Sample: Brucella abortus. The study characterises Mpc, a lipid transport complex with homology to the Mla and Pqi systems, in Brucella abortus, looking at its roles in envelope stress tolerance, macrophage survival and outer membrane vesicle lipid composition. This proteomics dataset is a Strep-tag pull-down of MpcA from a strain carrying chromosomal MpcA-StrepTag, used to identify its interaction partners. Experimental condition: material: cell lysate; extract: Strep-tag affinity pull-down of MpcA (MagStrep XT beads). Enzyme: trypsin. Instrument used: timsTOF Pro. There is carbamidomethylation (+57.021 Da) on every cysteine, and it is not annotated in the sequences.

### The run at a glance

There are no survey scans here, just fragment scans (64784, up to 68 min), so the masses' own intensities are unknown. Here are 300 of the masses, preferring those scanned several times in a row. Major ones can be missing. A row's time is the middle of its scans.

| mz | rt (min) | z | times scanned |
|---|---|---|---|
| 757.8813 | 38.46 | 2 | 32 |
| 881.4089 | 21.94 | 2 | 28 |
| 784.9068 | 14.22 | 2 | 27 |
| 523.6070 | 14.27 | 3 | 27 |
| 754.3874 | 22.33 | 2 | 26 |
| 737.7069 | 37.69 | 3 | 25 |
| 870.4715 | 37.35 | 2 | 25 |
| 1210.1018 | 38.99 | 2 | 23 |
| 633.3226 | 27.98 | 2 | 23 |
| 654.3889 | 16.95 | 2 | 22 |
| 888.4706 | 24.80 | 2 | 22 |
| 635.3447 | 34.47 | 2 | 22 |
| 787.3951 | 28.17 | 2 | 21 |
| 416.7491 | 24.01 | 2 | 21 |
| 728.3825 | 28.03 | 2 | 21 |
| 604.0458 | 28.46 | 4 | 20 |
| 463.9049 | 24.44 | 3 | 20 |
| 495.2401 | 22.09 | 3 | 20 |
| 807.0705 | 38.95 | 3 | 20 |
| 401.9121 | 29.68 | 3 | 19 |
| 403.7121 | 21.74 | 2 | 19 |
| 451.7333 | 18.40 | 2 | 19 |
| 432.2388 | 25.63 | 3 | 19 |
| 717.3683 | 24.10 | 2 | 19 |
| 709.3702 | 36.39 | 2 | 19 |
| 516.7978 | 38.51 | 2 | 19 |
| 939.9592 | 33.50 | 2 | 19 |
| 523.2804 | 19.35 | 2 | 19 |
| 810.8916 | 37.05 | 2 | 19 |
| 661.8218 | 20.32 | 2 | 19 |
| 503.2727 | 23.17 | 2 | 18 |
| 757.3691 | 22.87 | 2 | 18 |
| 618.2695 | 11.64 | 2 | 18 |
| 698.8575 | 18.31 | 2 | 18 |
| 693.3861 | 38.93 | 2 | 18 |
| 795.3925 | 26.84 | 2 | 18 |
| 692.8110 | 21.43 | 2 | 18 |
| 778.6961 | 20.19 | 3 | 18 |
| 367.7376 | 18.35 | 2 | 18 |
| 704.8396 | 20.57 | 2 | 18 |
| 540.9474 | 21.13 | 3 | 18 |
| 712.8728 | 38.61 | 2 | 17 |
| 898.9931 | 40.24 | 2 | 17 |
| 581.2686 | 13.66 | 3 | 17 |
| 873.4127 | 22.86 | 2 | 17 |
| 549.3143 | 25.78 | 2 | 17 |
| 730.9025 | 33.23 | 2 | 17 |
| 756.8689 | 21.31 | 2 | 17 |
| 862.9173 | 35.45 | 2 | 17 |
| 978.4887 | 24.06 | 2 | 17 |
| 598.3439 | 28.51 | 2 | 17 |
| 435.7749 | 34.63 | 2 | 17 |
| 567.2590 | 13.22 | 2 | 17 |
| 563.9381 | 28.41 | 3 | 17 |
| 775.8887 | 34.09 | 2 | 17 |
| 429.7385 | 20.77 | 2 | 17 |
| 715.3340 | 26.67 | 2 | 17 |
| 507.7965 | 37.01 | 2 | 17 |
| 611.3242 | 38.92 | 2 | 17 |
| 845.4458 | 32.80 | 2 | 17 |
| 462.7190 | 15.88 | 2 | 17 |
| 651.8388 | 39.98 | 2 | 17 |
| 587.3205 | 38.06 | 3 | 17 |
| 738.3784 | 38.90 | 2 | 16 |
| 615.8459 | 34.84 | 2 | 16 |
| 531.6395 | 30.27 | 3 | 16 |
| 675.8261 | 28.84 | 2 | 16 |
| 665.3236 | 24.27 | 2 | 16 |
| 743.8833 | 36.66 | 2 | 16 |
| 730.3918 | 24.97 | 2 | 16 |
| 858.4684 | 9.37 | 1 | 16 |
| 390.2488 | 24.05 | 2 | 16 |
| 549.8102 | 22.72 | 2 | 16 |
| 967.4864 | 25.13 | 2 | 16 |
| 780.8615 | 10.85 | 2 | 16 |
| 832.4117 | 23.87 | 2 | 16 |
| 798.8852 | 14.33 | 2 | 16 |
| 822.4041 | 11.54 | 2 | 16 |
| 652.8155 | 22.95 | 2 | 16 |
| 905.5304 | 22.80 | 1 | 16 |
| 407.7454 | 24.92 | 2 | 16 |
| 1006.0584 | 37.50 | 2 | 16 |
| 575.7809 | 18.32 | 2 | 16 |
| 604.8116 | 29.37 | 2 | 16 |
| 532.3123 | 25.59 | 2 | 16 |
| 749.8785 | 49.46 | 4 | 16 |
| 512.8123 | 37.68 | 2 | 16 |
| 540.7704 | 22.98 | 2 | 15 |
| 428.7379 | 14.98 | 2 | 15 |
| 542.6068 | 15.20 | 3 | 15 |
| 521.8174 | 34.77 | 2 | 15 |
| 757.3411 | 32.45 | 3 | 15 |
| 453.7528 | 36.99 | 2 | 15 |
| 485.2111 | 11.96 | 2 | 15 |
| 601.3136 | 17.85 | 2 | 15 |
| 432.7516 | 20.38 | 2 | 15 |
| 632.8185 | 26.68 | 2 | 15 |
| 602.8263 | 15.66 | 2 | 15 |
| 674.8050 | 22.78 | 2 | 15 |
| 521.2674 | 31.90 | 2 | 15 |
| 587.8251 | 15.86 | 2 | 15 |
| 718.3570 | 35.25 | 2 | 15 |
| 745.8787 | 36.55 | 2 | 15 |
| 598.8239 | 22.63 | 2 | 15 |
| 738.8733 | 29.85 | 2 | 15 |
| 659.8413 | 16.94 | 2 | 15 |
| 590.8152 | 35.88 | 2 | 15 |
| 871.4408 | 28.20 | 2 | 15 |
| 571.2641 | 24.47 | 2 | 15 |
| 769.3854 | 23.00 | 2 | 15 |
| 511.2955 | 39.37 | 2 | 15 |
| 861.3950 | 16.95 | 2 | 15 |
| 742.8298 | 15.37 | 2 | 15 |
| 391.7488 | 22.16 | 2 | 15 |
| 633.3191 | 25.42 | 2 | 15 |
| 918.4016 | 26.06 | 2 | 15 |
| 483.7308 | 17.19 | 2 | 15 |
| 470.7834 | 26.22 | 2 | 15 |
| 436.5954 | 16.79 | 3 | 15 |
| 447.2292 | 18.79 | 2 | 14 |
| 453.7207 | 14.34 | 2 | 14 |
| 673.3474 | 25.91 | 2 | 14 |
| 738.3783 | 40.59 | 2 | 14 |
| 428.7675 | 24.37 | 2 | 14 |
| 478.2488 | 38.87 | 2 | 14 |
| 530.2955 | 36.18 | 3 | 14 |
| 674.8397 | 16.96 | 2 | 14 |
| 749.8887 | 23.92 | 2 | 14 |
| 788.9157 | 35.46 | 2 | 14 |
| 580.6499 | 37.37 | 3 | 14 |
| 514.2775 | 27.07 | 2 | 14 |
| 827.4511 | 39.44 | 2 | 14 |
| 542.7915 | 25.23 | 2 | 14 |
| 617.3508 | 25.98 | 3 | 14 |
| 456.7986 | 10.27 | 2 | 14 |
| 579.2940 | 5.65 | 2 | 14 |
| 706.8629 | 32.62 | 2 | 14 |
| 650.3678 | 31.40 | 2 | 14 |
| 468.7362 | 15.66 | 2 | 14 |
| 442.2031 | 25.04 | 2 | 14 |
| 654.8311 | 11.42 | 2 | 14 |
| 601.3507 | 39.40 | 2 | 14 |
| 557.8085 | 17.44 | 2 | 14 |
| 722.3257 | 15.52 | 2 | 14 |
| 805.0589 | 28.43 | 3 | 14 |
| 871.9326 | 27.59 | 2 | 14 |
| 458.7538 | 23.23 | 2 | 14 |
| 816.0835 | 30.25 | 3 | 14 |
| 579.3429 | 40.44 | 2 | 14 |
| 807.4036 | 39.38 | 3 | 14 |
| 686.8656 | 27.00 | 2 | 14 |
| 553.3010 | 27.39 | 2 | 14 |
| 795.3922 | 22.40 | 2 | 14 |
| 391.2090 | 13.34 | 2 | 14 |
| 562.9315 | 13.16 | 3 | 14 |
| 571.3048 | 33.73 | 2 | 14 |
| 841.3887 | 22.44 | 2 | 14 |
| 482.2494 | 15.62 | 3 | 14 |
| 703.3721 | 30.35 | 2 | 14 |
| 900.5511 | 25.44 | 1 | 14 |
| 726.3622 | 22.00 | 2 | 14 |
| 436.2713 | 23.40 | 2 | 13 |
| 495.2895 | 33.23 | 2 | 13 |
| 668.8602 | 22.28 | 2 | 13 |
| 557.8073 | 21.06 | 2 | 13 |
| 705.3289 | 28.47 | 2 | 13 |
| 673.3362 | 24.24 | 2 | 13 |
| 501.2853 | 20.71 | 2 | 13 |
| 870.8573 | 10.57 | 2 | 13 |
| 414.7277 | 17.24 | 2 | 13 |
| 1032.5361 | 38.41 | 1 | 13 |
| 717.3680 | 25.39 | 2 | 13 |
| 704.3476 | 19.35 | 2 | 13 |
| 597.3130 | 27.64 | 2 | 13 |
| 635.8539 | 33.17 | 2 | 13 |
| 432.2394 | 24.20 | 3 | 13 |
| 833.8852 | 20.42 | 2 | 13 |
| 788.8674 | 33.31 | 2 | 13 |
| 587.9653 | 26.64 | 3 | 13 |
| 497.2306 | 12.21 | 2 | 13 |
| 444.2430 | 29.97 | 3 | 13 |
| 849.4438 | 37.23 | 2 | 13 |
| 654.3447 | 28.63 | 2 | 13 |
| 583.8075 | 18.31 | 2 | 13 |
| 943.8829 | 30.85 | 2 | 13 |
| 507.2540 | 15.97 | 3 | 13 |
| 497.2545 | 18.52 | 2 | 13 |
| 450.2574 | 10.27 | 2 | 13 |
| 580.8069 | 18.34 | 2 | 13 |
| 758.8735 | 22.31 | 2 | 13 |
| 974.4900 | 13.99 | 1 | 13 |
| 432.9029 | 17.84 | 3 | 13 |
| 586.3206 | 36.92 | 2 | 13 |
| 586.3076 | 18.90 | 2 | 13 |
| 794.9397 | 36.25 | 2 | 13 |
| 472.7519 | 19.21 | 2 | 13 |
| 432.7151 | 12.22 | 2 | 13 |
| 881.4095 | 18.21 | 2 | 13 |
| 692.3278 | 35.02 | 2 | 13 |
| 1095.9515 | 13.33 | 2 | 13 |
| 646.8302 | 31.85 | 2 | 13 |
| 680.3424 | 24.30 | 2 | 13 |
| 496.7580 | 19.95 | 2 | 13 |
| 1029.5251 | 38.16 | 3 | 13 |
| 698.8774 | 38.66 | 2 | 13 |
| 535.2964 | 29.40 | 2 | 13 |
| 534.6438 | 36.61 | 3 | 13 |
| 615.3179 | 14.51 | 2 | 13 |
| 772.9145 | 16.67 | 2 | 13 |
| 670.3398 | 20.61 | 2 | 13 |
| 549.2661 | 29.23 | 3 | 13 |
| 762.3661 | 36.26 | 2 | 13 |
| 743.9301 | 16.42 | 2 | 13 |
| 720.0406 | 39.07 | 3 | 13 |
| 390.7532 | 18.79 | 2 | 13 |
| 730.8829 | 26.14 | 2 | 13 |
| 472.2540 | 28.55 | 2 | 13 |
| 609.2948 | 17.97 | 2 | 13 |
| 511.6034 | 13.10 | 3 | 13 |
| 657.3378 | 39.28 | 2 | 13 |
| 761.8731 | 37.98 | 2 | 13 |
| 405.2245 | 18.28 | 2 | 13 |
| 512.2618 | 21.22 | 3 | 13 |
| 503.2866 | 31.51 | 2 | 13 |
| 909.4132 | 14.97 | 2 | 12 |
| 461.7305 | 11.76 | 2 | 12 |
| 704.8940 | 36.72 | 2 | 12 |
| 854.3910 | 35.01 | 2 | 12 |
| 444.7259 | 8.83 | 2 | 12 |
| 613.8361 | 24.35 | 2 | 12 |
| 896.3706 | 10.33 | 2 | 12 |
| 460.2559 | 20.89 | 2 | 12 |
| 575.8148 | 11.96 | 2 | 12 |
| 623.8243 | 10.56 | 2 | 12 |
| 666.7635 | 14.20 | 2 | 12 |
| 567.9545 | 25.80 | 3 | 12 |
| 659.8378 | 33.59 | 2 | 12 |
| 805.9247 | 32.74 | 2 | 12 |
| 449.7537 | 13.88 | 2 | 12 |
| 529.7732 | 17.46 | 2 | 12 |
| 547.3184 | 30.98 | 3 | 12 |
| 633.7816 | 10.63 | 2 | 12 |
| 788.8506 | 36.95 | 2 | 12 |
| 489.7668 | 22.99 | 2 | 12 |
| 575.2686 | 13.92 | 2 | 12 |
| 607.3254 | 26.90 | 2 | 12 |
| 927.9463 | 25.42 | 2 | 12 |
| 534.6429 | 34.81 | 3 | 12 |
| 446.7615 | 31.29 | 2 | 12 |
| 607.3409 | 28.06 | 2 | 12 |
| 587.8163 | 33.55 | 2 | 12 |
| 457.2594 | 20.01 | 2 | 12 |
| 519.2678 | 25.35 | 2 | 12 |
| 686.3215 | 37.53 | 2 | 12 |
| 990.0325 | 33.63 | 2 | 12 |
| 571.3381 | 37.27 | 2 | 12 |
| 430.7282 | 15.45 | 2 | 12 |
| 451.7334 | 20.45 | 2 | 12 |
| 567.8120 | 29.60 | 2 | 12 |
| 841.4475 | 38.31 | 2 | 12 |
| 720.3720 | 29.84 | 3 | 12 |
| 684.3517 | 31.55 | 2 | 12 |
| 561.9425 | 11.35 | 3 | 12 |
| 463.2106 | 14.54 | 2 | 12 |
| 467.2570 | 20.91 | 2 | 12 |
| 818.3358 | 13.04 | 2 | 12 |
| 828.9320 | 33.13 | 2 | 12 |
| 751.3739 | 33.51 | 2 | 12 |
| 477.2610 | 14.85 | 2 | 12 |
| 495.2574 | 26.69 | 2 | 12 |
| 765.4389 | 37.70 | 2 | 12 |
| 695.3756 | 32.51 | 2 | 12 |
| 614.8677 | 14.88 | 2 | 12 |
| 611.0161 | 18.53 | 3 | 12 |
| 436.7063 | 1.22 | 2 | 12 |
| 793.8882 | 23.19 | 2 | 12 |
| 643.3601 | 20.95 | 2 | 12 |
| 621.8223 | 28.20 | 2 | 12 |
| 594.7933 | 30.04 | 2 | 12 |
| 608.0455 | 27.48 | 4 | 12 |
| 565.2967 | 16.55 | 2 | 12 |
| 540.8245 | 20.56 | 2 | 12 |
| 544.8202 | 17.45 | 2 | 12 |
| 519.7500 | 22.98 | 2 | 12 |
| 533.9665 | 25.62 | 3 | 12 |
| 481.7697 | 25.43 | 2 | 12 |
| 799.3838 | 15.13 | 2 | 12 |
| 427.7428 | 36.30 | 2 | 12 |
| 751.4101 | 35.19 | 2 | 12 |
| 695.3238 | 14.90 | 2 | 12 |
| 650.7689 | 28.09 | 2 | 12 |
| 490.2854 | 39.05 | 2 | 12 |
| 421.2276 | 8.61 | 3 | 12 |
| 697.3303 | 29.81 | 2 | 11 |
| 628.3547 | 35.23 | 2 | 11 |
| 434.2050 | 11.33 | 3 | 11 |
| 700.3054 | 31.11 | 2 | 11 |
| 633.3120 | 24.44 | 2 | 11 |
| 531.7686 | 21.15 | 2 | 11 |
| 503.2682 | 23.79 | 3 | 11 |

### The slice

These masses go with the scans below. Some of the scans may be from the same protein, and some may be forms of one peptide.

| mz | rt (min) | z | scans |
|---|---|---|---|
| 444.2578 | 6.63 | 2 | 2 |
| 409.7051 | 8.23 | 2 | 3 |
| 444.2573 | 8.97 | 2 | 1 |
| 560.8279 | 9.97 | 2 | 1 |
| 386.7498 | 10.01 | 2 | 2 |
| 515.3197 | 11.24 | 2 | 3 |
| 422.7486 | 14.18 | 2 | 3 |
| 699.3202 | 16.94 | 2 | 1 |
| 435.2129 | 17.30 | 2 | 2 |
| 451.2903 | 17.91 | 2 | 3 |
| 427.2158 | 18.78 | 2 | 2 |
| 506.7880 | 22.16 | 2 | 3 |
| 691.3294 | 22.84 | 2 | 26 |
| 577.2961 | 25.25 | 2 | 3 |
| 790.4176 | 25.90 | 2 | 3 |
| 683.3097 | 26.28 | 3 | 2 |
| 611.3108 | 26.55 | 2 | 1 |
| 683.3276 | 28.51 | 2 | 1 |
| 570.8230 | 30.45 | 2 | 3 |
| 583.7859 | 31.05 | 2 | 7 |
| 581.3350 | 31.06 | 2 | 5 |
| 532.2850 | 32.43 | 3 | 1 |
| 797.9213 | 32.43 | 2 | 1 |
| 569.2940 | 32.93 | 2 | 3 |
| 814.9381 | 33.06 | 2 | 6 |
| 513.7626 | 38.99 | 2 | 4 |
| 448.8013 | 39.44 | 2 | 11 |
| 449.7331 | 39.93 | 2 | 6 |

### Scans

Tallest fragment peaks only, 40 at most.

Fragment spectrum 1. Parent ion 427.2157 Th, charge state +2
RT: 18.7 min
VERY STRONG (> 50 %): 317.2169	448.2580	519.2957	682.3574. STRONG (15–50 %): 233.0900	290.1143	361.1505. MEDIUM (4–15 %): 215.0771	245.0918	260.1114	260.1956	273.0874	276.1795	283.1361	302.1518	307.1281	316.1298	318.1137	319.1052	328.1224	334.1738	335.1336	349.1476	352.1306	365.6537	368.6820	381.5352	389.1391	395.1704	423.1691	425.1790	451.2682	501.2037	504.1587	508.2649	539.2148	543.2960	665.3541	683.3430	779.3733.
Best match: GNYAMGIK
ID confidence: 99%
Matched peaks:
260.1956  y2
302.1518  int. MGI
317.2169  y3
335.1336  b3
349.1476  int. NYA
423.1691  int. YAMG
448.2580  y4
519.2957  y5
682.3574  y6
779.3733  y7-NH3

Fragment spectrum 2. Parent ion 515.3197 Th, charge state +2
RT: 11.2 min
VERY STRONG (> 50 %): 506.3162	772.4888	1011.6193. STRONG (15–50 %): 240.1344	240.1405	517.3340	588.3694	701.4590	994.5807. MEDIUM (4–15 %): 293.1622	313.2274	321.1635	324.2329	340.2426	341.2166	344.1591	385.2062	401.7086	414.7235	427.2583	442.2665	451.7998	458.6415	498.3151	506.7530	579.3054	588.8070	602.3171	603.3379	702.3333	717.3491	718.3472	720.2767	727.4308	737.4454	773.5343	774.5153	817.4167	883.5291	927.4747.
Best match: EKALAELKK
ID confidence: 99%
Matched peaks:
240.1344  b2-H2O
385.2062  int. ALAE
427.2583  int. LAEL
442.2665  b4
506.3162  prec-H2O^2
517.3340  y4
588.3694  y5
701.4590  y6
772.4888  y7
883.5291  b8

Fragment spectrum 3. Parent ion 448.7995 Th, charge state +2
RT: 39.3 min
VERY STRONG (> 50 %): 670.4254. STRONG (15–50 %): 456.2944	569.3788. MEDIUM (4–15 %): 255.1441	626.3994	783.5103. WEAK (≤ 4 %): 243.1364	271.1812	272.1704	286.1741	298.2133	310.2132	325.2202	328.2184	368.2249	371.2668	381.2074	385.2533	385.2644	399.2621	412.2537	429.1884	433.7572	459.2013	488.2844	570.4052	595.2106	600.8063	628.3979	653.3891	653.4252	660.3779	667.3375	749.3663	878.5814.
Best match: LITIALPR
ID confidence: 99%
Matched peaks:
255.1441  y2-NH3
272.1704  y2
286.1741  int. TIA
298.2133  int. IAL
310.2132  b3-H2O
328.2184  b3
368.2249  y3-NH3
385.2533  y3
399.2621  int. ITIA
456.2944  y4
569.3788  y5
653.3891  y6-NH3
670.4254  y6
783.5103  y7

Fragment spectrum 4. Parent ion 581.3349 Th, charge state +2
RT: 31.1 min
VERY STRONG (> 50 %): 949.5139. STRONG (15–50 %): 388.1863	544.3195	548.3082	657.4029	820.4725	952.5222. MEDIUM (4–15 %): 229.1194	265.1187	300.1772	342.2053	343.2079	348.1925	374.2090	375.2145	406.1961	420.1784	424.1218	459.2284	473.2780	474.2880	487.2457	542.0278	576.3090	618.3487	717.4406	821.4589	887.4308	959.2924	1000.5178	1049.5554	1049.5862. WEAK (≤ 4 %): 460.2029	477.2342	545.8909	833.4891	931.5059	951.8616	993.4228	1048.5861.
Best match: IVEYLAVQAR
ID confidence: 99%
Matched peaks:
229.1194  int. VE
342.2053  b3
348.1925  int. YLA
374.2090  y3
388.1863  int. EYL-H2O
406.1961  int. EYL
473.2780  y4
477.2342  int. EYLA
487.2457  b4-H2O
544.3195  y5
618.3487  b5
657.4029  y6
820.4725  y7
931.5059  y8-H2O
949.5139  y8
1048.5861  y9

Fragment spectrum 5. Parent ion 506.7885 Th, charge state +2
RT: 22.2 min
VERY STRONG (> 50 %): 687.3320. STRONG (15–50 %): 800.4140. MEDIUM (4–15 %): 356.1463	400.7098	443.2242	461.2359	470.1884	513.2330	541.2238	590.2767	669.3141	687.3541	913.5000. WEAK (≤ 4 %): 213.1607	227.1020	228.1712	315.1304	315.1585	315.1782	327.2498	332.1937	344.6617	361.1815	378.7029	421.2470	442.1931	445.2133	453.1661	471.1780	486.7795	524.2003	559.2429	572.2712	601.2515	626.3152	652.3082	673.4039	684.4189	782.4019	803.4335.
Best match: VLIPEENAK
ID confidence: 99%
Matched peaks:
213.1607  b2
227.1020  int. PE
315.1304  int. ENA
332.1937  y3
356.1463  int. PEE
400.7098  y7^2
443.2242  y4-H2O
461.2359  y4
470.1884  int. PEEN
541.2238  int. PEENA
572.2712  y5-H2O
590.2767  y5
669.3141  y6-H2O
687.3320  y6
782.4019  y7-H2O
800.4140  y7
913.5000  y8

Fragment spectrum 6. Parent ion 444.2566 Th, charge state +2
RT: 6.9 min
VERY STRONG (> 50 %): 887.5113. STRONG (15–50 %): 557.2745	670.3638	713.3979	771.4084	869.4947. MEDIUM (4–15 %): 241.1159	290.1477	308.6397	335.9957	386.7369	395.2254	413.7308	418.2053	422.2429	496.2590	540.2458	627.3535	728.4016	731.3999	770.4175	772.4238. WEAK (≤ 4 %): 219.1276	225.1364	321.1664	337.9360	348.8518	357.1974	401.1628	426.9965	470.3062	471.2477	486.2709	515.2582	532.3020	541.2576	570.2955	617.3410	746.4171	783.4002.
Best match: VTLRQDR
ID confidence: 80%
Matched peaks:
290.1477  y2
357.1974  b6^2
418.2053  y3
470.3062  b4
557.2745  y4-NH3
670.3638  y5-NH3
713.3979  b6
770.4175  y6-H2O
771.4084  y6-NH3
887.5113  prec

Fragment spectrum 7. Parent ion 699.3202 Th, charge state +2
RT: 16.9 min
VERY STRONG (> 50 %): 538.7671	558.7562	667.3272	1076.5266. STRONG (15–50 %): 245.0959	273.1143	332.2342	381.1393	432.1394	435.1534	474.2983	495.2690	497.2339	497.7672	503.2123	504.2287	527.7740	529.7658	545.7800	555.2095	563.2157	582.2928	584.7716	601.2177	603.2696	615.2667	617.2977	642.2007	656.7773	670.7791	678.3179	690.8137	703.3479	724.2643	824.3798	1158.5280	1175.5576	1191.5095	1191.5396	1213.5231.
Best match: SM(ox)SPM(ox)SAEATVVR
ID confidence: 90%
Matched peaks:
474.2983  y4
529.7658  y10-H2O^2
538.7671  y10^2
724.2643  b7
1076.5266  y10

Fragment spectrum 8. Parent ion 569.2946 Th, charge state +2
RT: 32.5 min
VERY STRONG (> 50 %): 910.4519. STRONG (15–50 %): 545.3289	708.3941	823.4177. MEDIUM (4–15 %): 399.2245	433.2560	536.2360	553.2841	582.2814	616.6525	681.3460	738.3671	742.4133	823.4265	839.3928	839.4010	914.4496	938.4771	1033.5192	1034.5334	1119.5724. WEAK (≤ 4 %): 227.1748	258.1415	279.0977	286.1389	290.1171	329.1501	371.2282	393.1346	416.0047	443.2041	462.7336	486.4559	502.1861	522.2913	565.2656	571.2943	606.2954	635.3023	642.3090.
Best match: NLSDYLGVEK
ID confidence: 90%
Matched peaks:
258.1415  y2-H2O
279.0977  int. DY
286.1389  int. GVE
399.2245  int. LGVE
545.3289  y5
708.3941  y6
823.4177  y7
910.4519  y8

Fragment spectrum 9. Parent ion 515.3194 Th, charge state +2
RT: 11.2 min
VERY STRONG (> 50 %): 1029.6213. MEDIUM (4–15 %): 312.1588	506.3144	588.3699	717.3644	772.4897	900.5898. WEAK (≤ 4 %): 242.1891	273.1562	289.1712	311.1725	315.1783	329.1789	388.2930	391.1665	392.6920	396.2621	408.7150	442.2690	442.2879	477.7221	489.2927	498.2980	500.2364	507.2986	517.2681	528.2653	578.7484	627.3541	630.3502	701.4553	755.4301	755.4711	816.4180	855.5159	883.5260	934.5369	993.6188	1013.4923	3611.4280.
The same precursor as scan 2 and at about the same time. The peaks in common include that scan's b4, b8, y5, y6 and y7.
Best match: EKALAELKK
ID confidence: 99%
Matched peaks:
311.1725  b3-H2O
312.1588  b3-NH3
329.1789  b3
388.2930  y3
442.2690  b4
442.2879  y8-NH3^2
506.3144  prec-H2O^2
588.3699  y5
701.4553  y6
755.4301  b7
755.4711  y7-NH3
772.4897  y7
883.5260  b8
900.5898  y8

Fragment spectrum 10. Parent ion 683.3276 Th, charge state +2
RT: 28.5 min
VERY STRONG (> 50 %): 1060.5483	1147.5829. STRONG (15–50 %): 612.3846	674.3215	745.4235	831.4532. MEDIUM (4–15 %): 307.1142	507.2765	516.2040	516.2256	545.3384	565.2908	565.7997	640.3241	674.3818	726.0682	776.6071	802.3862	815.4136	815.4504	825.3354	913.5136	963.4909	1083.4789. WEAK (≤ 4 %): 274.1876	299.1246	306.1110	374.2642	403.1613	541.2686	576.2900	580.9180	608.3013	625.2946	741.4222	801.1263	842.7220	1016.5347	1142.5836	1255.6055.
Best match: SMSPMSAEATVVR
ID confidence: 99%
Matched peaks:
274.1876  y2
306.1110  b3
403.1613  b4
545.3384  y5
565.2908  y11-H2O^2
674.3215  prec-H2O^2
674.3818  y6
745.4235  y7
815.4136  y8-NH3
963.4909  y9
1060.5483  y10
1147.5829  y11

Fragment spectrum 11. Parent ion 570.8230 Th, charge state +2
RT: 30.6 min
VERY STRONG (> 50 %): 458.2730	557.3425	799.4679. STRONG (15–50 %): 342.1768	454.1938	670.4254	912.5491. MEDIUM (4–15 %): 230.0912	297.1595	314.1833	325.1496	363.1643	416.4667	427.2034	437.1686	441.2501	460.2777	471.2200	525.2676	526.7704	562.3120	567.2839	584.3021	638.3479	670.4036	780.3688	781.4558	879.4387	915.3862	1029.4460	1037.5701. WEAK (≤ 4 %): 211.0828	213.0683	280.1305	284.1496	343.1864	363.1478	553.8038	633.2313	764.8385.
Best match: NNLEIVPVSR
ID confidence: 99%
Matched peaks:
211.0828  b2-H2O
314.1833  a3
325.1496  b3-NH3
342.1768  b3
441.2501  y4-NH3
454.1938  b4-NH3
458.2730  y4
471.2200  b4
557.3425  y5
562.3120  prec-NH3^2
567.2839  b5-NH3
584.3021  b5
670.4254  y6
781.4558  y7-H2O
799.4679  y7
912.5491  y8

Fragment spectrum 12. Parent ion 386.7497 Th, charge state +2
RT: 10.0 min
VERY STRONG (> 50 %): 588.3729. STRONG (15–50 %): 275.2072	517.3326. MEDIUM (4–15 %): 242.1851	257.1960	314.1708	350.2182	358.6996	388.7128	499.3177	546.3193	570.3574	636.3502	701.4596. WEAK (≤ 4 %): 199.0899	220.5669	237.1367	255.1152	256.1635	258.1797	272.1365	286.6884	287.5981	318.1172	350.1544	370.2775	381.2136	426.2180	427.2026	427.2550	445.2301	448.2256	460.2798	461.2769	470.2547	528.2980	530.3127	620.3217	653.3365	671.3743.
Best match: ALAELKK
ID confidence: 50%
Other possibilities: AIAEIKK 50%
The sequence fits with Ile and with Leu.
Matched peaks (best match):
242.1851  int. LK
256.1635  b3
257.1960  y2-H2O
258.1797  y2-NH3
275.2072  y2
314.1708  int. LAE
370.2775  y3-H2O
427.2550  int. LAEL
499.3177  y4-H2O
517.3326  y4
570.3574  y5-H2O
588.3729  y5
701.4596  y6

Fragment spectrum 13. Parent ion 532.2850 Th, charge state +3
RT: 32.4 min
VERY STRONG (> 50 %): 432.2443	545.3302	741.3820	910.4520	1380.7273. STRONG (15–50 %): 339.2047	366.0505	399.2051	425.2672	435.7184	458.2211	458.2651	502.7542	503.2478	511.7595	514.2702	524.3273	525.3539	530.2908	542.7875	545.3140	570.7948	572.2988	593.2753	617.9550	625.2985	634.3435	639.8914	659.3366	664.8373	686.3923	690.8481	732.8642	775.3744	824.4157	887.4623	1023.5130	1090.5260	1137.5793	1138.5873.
Best match: ITDKNLSDYLGVEK
ID confidence: 99%
Matched peaks:
432.2443  y4
435.7184  b8-NH3^2
458.2651  b4
545.3302  y5
572.2988  b5
690.8481  y12^2
732.8642  y13-NH3^2
741.3820  y13^2
887.4623  b8
910.4520  y8
1137.5793  y10
1138.5873  y10 13C
1380.7273  y12

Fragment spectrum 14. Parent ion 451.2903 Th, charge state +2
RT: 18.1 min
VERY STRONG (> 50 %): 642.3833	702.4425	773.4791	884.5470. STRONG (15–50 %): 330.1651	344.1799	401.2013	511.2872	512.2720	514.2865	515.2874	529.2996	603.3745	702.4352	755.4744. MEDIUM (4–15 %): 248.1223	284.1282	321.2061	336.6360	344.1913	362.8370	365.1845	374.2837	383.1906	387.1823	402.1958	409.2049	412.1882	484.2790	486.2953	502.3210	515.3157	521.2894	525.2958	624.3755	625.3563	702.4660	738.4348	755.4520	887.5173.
Best match: KAVTEILK
ID confidence: 99%
Matched peaks:
330.1651  int. VTE
344.1799  int. TEI
401.2013  int. AVTE
502.3210  y4
511.2872  b5-H2O
512.2720  b5-NH3
529.2996  b5
603.3745  y5
624.3755  b6-H2O
625.3563  b6-NH3
642.3833  b6
702.4425  y6
738.4348  b7-NH3
755.4744  b7
773.4791  y7

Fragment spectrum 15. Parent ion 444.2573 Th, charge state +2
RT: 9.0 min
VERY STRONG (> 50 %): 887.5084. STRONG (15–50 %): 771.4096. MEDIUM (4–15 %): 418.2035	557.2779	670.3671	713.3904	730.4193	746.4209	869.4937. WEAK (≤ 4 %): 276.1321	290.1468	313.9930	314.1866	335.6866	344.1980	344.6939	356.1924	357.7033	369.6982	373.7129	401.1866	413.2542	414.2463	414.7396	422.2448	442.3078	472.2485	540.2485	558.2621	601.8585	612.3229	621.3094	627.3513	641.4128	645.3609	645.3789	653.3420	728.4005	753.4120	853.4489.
Best match: VTLRQDR
ID confidence: 95%
Matched peaks:
290.1468  y2
335.6866  y5-NH3^2
344.1980  y5^2
418.2035  y3
557.2779  y4-NH3
670.3671  y5-NH3
713.3904  b6
771.4096  y6-NH3
887.5084  prec

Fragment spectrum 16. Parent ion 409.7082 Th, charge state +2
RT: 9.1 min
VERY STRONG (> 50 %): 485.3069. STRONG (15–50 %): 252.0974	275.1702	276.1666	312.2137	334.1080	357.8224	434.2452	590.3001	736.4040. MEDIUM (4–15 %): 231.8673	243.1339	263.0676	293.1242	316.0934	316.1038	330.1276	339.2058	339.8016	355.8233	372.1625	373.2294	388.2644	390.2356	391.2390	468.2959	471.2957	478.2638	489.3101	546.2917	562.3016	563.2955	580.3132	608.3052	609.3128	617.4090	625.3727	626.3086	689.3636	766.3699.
Best match: EGM(ox)PIGAK
ID confidence: 90%
Matched peaks:
275.1702  y3
316.0934  b3-H2O
334.1080  b3
485.3069  y5
608.3052  b7-CH4SO
689.3636  y7

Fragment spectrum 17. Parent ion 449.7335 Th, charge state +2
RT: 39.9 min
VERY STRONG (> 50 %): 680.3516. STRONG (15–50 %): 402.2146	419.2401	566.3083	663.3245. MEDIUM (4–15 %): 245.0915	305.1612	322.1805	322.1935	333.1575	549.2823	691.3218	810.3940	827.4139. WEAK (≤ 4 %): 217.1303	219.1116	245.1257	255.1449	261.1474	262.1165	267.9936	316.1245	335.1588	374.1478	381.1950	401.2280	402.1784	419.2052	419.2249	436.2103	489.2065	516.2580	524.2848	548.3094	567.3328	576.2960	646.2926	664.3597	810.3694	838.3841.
Best match: AFNFPFR
ID confidence: 99%
Matched peaks:
219.1116  b2
262.1165  int. FN
305.1612  a3
316.1245  b3-NH3
322.1935  y2
333.1575  b3
401.2280  y3-H2O
402.2146  y3-NH3
419.2401  y3
549.2823  y4-NH3
566.3083  y4
663.3245  y5-NH3
680.3516  y5
810.3940  y6-NH3
827.4139  y6

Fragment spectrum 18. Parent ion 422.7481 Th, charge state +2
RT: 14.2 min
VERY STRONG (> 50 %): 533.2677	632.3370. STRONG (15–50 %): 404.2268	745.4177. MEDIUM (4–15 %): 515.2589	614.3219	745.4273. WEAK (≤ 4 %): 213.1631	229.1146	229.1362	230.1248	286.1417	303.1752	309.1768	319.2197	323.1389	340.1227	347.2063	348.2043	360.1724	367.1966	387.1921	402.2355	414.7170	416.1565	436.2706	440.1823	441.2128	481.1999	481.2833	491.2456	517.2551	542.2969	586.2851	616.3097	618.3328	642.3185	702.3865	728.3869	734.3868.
Best match: VLVEGTAR
ID confidence: 99%
Matched peaks:
213.1631  b2
286.1417  int. VEG
347.2063  y3
387.1921  y4-NH3
404.2268  y4
515.2589  y5-H2O
533.2677  y5
614.3219  y6-H2O
632.3370  y6
728.3869  y7-NH3
745.4177  y7

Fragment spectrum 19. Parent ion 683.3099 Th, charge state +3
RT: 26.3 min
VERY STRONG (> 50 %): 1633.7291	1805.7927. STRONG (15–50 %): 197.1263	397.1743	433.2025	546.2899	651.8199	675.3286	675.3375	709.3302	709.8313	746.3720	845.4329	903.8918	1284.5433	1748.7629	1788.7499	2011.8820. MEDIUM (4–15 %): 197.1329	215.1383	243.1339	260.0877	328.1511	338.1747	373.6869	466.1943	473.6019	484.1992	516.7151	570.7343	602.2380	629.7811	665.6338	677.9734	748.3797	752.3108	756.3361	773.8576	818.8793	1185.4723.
Best match: ELGDSEDGRDEVAEIEER
ID confidence: 99%
Matched peaks:
215.1383  a2
243.1339  b2
260.0877  int. GDS
338.1747  y5^2
373.6869  y6^2
397.1743  b4-H2O
433.2025  y3
484.1992  b5-H2O
546.2899  y4
602.2380  b11^2
651.8199  y11^2
675.3286  y5
709.3302  y12^2
709.8313  y12^2 13C
746.3720  y6
773.8576  y13^2
845.4329  y7
1185.4723  b11-H2O
1284.5433  b12-H2O
1633.7291  y14
1748.7629  y15
1788.7499  y16-NH3
1805.7927  y16

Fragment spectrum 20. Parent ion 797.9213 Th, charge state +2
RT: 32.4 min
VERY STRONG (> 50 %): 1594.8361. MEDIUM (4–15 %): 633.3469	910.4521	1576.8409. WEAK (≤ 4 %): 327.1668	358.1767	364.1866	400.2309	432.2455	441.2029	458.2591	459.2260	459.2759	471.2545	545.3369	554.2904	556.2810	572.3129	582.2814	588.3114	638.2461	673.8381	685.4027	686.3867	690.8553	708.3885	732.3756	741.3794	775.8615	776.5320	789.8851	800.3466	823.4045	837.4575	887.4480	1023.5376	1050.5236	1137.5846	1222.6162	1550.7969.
The same neutral mass as scan 13, in a different charge state and at about the same time. Shared peaks include scan 13's b5, b8, y4, y5, y8, y10, y12^2 and y13^2.
Best match: ITDKNLSDYLGVEK
ID confidence: 99%
Matched peaks:
432.2455  y4
458.2591  b4
471.2545  int. DKNL
545.3369  y5
554.2904  b5-H2O
572.3129  b5
633.3469  y11^2
690.8553  y12^2
708.3885  y6
732.3756  y13-H2O^2
741.3794  y13^2
823.4045  y7
887.4480  b8
910.4521  y8
1023.5376  y9
1050.5236  b9
1137.5846  y10
1594.8361  prec

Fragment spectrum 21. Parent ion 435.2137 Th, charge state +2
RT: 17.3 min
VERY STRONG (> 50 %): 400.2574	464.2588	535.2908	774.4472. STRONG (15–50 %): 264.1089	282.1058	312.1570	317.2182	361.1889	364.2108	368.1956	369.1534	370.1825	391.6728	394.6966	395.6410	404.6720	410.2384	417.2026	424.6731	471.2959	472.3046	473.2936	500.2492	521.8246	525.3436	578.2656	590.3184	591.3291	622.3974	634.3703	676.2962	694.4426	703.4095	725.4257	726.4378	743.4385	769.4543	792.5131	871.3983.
Against scan 1, the neutral mass is about 16.00 Da heavier. The peaks in common include that scan's y3. Moved by the same mass: that scan's y4 to 464.2588, y5 to 535.2908.
Best match: GNYAM(ox)GIK
ID confidence: 90%
Matched peaks:
317.2182  y3
400.2574  y4-CH4SO
464.2588  y4
471.2959  y5-CH4SO
535.2908  y5

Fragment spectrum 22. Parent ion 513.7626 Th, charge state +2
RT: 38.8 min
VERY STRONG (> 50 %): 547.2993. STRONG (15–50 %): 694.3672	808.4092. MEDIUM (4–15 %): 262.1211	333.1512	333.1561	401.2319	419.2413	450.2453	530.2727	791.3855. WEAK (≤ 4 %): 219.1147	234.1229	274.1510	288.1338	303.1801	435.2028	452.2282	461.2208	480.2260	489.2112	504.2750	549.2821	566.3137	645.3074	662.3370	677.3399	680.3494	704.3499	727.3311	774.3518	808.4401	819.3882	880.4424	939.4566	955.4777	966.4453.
Against scan 17, the neutral mass is about 128.06 Da heavier. Recurring here: that scan's b2 and b3. Moved by the same mass: scan 17's y2 to 450.2453 (y3 here), y3 to 547.2993 (y4 here), y4 to 694.3672 (y5 here), y5 to 808.4092 (y6 here), y6 to 955.4777 (y7 here).
Best match: AFNFPFRQ
ID confidence: 99%
Matched peaks:
219.1147  b2
234.1229  int. FN-CO
262.1211  int. FN
274.1510  y4^2
303.1801  y2
333.1561  b3
401.2319  int. PFR
450.2453  y3
452.2282  a4
480.2260  b4
530.2727  y4-NH3
547.2993  y4
677.3399  y5-NH3
694.3672  y5
791.3855  y6-NH3
808.4092  y6
880.4424  b7
955.4777  y7

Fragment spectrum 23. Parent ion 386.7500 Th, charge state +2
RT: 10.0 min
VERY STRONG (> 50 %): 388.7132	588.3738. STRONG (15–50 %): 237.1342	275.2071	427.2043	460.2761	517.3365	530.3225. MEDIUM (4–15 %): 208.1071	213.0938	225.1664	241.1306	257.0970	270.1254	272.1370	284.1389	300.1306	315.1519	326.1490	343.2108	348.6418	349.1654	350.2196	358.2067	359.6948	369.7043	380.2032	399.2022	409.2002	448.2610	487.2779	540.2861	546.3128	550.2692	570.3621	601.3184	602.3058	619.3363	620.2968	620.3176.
Best match: ALAELKK
ID confidence: 45%
Other possibilities: AIAEIKK 45%
The sequence fits with Ile and with Leu.
Matched peaks (best match):
275.2071  y2
517.3365  y4
570.3621  y5-H2O
588.3738  y5

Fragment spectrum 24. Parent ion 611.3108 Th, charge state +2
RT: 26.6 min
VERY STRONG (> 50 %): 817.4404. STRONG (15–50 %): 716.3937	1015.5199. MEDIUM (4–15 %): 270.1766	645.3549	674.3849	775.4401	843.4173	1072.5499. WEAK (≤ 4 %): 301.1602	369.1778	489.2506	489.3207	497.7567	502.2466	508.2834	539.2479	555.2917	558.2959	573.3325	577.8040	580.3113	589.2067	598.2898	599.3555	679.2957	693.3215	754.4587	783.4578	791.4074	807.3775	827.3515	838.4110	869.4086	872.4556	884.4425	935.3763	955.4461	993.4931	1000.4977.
Best match: DIAM(ox)TGEVTLR
ID confidence: 90%
Matched peaks:
599.3555  y5-H2O
674.3849  y6
775.4401  y7
993.4931  y9

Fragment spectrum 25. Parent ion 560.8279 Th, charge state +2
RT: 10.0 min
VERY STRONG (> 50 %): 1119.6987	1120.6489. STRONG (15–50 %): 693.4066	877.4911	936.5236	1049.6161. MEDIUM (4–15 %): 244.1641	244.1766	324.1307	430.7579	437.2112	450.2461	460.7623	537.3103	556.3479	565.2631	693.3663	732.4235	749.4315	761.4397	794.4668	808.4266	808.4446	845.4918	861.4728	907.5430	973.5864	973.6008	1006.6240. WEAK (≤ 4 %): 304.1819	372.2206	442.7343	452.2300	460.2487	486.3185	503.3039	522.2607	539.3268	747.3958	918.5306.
Best match: AIKDHALQPK
ID confidence: 99%
Matched peaks:
244.1641  y2
324.1307  int. DHA
372.2206  y3
450.2461  int. HALQ
460.2487  y8-NH3^2
539.3268  y5-NH3
556.3479  y5
693.4066  y6
749.4315  b7
808.4266  y7
877.4911  b8
918.5306  y8-H2O
936.5236  y8
1049.6161  y9
1120.6489  prec

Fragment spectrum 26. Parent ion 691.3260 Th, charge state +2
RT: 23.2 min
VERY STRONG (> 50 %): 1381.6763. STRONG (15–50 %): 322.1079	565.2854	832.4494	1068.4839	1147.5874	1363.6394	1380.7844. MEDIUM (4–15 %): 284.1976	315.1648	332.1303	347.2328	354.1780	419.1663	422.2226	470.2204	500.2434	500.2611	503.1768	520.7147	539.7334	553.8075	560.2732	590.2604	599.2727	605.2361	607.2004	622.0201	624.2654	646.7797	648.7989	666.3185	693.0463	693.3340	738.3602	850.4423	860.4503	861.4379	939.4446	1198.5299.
Relative to scan 10, this peptide measures about 16.00 Da heavier. Shared peaks include that scan's y11. Shifted by that mass: scan 10's b3 to 322.1079, b4 to 419.1663.
Best match: SM(ox)SPMSAEATVVR
ID confidence: 90%
Matched peaks:
322.1079  b3
419.1663  b4
565.2854  y11-H2O^2
832.4494  y8
1147.5874  y11

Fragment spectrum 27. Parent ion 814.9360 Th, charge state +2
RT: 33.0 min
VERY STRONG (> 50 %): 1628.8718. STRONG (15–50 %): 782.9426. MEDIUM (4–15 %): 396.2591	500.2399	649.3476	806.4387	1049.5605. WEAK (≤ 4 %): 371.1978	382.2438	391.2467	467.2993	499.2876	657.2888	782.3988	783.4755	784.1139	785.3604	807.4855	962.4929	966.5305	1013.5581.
Best match: KPAVAAEDLAM(ox)IAGQK
ID confidence: 90%
Matched peaks:
396.2591  b4
467.2993  b5
499.2876  y5-NH3
649.3476  b13^2
782.3988  b8
782.9426  prec-CH4SO^2
783.4755  y8-CH4SO
806.4387  prec-NH3^2
962.4929  y9
966.5305  b10
1049.5605  b11-CH4SO
1628.8718  prec

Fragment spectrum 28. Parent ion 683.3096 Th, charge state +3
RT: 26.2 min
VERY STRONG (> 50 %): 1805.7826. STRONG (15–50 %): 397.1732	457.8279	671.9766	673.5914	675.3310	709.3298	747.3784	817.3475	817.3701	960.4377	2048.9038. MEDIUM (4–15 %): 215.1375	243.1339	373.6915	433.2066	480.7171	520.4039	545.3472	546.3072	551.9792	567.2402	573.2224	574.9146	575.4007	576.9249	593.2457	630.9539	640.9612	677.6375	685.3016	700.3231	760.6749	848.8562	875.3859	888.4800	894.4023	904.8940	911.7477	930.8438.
Same precursor as scan 19 and at about the same time. Shared peaks include that scan's b2, y3, y5, y6^2, y12^2 and y16.
Best match: ELGDSEDGRDEVAEIEER
ID confidence: 90%
Matched peaks:
215.1375  a2
243.1339  b2
373.6915  y6^2
397.1732  b4-H2O
433.2066  y3
593.2457  b11-H2O^2
675.3310  y5
677.6375  prec-NH3^3
700.3231  y12-H2O^2
709.3298  y12^2
817.3701  y14^2
1805.7826  y16

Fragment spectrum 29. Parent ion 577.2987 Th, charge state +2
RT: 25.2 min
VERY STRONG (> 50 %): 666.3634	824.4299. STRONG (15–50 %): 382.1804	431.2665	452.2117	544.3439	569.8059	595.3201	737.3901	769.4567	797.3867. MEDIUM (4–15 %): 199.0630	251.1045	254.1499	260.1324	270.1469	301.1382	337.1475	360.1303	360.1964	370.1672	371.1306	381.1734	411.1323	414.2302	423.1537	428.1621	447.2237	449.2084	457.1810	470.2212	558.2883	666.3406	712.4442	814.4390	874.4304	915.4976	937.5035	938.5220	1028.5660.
Best match: ESISAAASYVR
ID confidence: 99%
Matched peaks:
251.1045  int. SY
360.1964  y7-H2O^2
470.2212  b5-H2O
595.3201  y5
666.3634  y6
737.3901  y7
824.4299  y8
937.5035  y9

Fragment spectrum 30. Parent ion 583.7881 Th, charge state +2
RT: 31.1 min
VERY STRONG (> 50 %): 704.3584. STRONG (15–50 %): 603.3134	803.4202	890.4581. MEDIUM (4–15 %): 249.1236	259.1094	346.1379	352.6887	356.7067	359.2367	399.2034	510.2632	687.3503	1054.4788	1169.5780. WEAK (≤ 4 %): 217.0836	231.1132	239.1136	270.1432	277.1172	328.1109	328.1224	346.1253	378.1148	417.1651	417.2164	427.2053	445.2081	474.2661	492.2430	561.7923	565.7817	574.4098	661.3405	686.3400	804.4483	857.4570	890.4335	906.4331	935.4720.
Best match: EFSVTEDALR
ID confidence: 99%
Matched peaks:
249.1236  a2
259.1094  b2-H2O
277.1172  b2
328.1109  int. TED-H2O
346.1253  int. TED
346.1379  b3-H2O
352.6887  y6^2
359.2367  y3
445.2081  b4-H2O
474.2661  y4
510.2632  y9-H2O^2
603.3134  y5
686.3400  y6-H2O
704.3584  y6
803.4202  y7
890.4581  y8

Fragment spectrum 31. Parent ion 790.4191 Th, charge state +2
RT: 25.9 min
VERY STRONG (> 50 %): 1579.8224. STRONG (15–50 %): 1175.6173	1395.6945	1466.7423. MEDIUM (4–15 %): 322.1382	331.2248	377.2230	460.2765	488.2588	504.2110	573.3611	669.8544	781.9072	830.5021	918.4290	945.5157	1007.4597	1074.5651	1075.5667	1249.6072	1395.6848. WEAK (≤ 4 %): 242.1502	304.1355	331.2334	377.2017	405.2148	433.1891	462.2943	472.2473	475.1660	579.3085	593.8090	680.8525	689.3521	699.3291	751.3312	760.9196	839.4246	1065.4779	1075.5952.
Best match: IAGYTEDEKLEIAK
ID confidence: 99%
Matched peaks:
242.1502  b3
322.1382  int. GYT
331.2334  y3
405.2148  b4
460.2765  y4
475.1660  int. TEDE
488.2588  b5-H2O
573.3611  y5
579.3085  y10-H2O^2
669.8544  y11^2
689.3521  y12-H2O^2
781.9072  prec-NH3^2
830.5021  y7
945.5157  y8
1007.4597  b9
1074.5651  y9
1075.5667  y9 13C
1175.6173  y10
1249.6072  b11
1395.6945  y12
1466.7423  y13
1579.8224  prec

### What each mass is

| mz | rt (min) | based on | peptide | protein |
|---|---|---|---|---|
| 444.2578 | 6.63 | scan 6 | VTLRQDR (uncertain) | rplE, if the peptide is right |
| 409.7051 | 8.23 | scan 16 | EGM(ox)PIGAK | rplE |
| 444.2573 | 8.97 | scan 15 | VTLRQDR | rplE |
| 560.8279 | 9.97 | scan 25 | AIKDHALQPK | lon |
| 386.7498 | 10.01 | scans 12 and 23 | ALAELKK (I or L uncertain) | lon |
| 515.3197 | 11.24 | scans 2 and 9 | EKALAELKK | lon |
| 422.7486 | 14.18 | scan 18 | VLVEGTAR | lon |
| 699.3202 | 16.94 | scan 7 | SM(ox)SPM(ox)SAEATVVR | lon |
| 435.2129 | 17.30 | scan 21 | GNYAM(ox)GIK | rplE |
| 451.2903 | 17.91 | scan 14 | KAVTEILK | lon |
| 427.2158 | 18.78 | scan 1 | GNYAMGIK | rplE |
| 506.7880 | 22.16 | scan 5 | VLIPEENAK | lon |
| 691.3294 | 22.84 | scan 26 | SM(ox)SPMSAEATVVR | lon |
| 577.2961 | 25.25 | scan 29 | ESISAAASYVR | lon |
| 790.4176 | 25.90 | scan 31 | IAGYTEDEKLEIAK | lon |
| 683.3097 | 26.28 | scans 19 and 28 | ELGDSEDGRDEVAEIEER | lon |
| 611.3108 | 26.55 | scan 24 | DIAM(ox)TGEVTLR | lon |
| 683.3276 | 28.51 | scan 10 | SMSPMSAEATVVR | lon |
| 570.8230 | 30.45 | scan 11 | NNLEIVPVSR | lon |
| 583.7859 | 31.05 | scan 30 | EFSVTEDALR | lon |
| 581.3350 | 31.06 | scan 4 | IVEYLAVQAR | lon |
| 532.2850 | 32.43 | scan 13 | ITDKNLSDYLGVEK | lon |
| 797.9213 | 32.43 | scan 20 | ITDKNLSDYLGVEK | lon |
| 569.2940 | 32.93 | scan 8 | NLSDYLGVEK | lon |
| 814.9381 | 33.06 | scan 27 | KPAVAAEDLAM(ox)IAGQK | rplE |
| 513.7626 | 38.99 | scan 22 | AFNFPFRQ | rplE |
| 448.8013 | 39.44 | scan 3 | LITIALPR | rplE |
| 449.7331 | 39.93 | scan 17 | AFNFPFR | rplE |

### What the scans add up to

- Scans 1, 3, 15, 16, 17, 21, 22 and 27: 7 peptides of Large ribosomal subunit protein uL5 (rplE, Q57CS0). These scans cover residues 55-70, 87-101, 109-116, 132-139 and 178-185 of its 185 residues. Scan 6 may belong here too.
- Scans 2, 4, 5, 7, 8, 9, 10, 11, 12, 13, 14, 18, 19, 20, 23, 24, 25, 26, 28, 29, 30 and 31: 16 peptides of Lon protease (lon, P0C113). These scans cover residues 101-108, 251-268, 280-288, 291-303, 345-354, 501-514, 521-540, 565-572, 580-593, 646-656, 710-720, 744-752 and 763-772 of its 812 residues.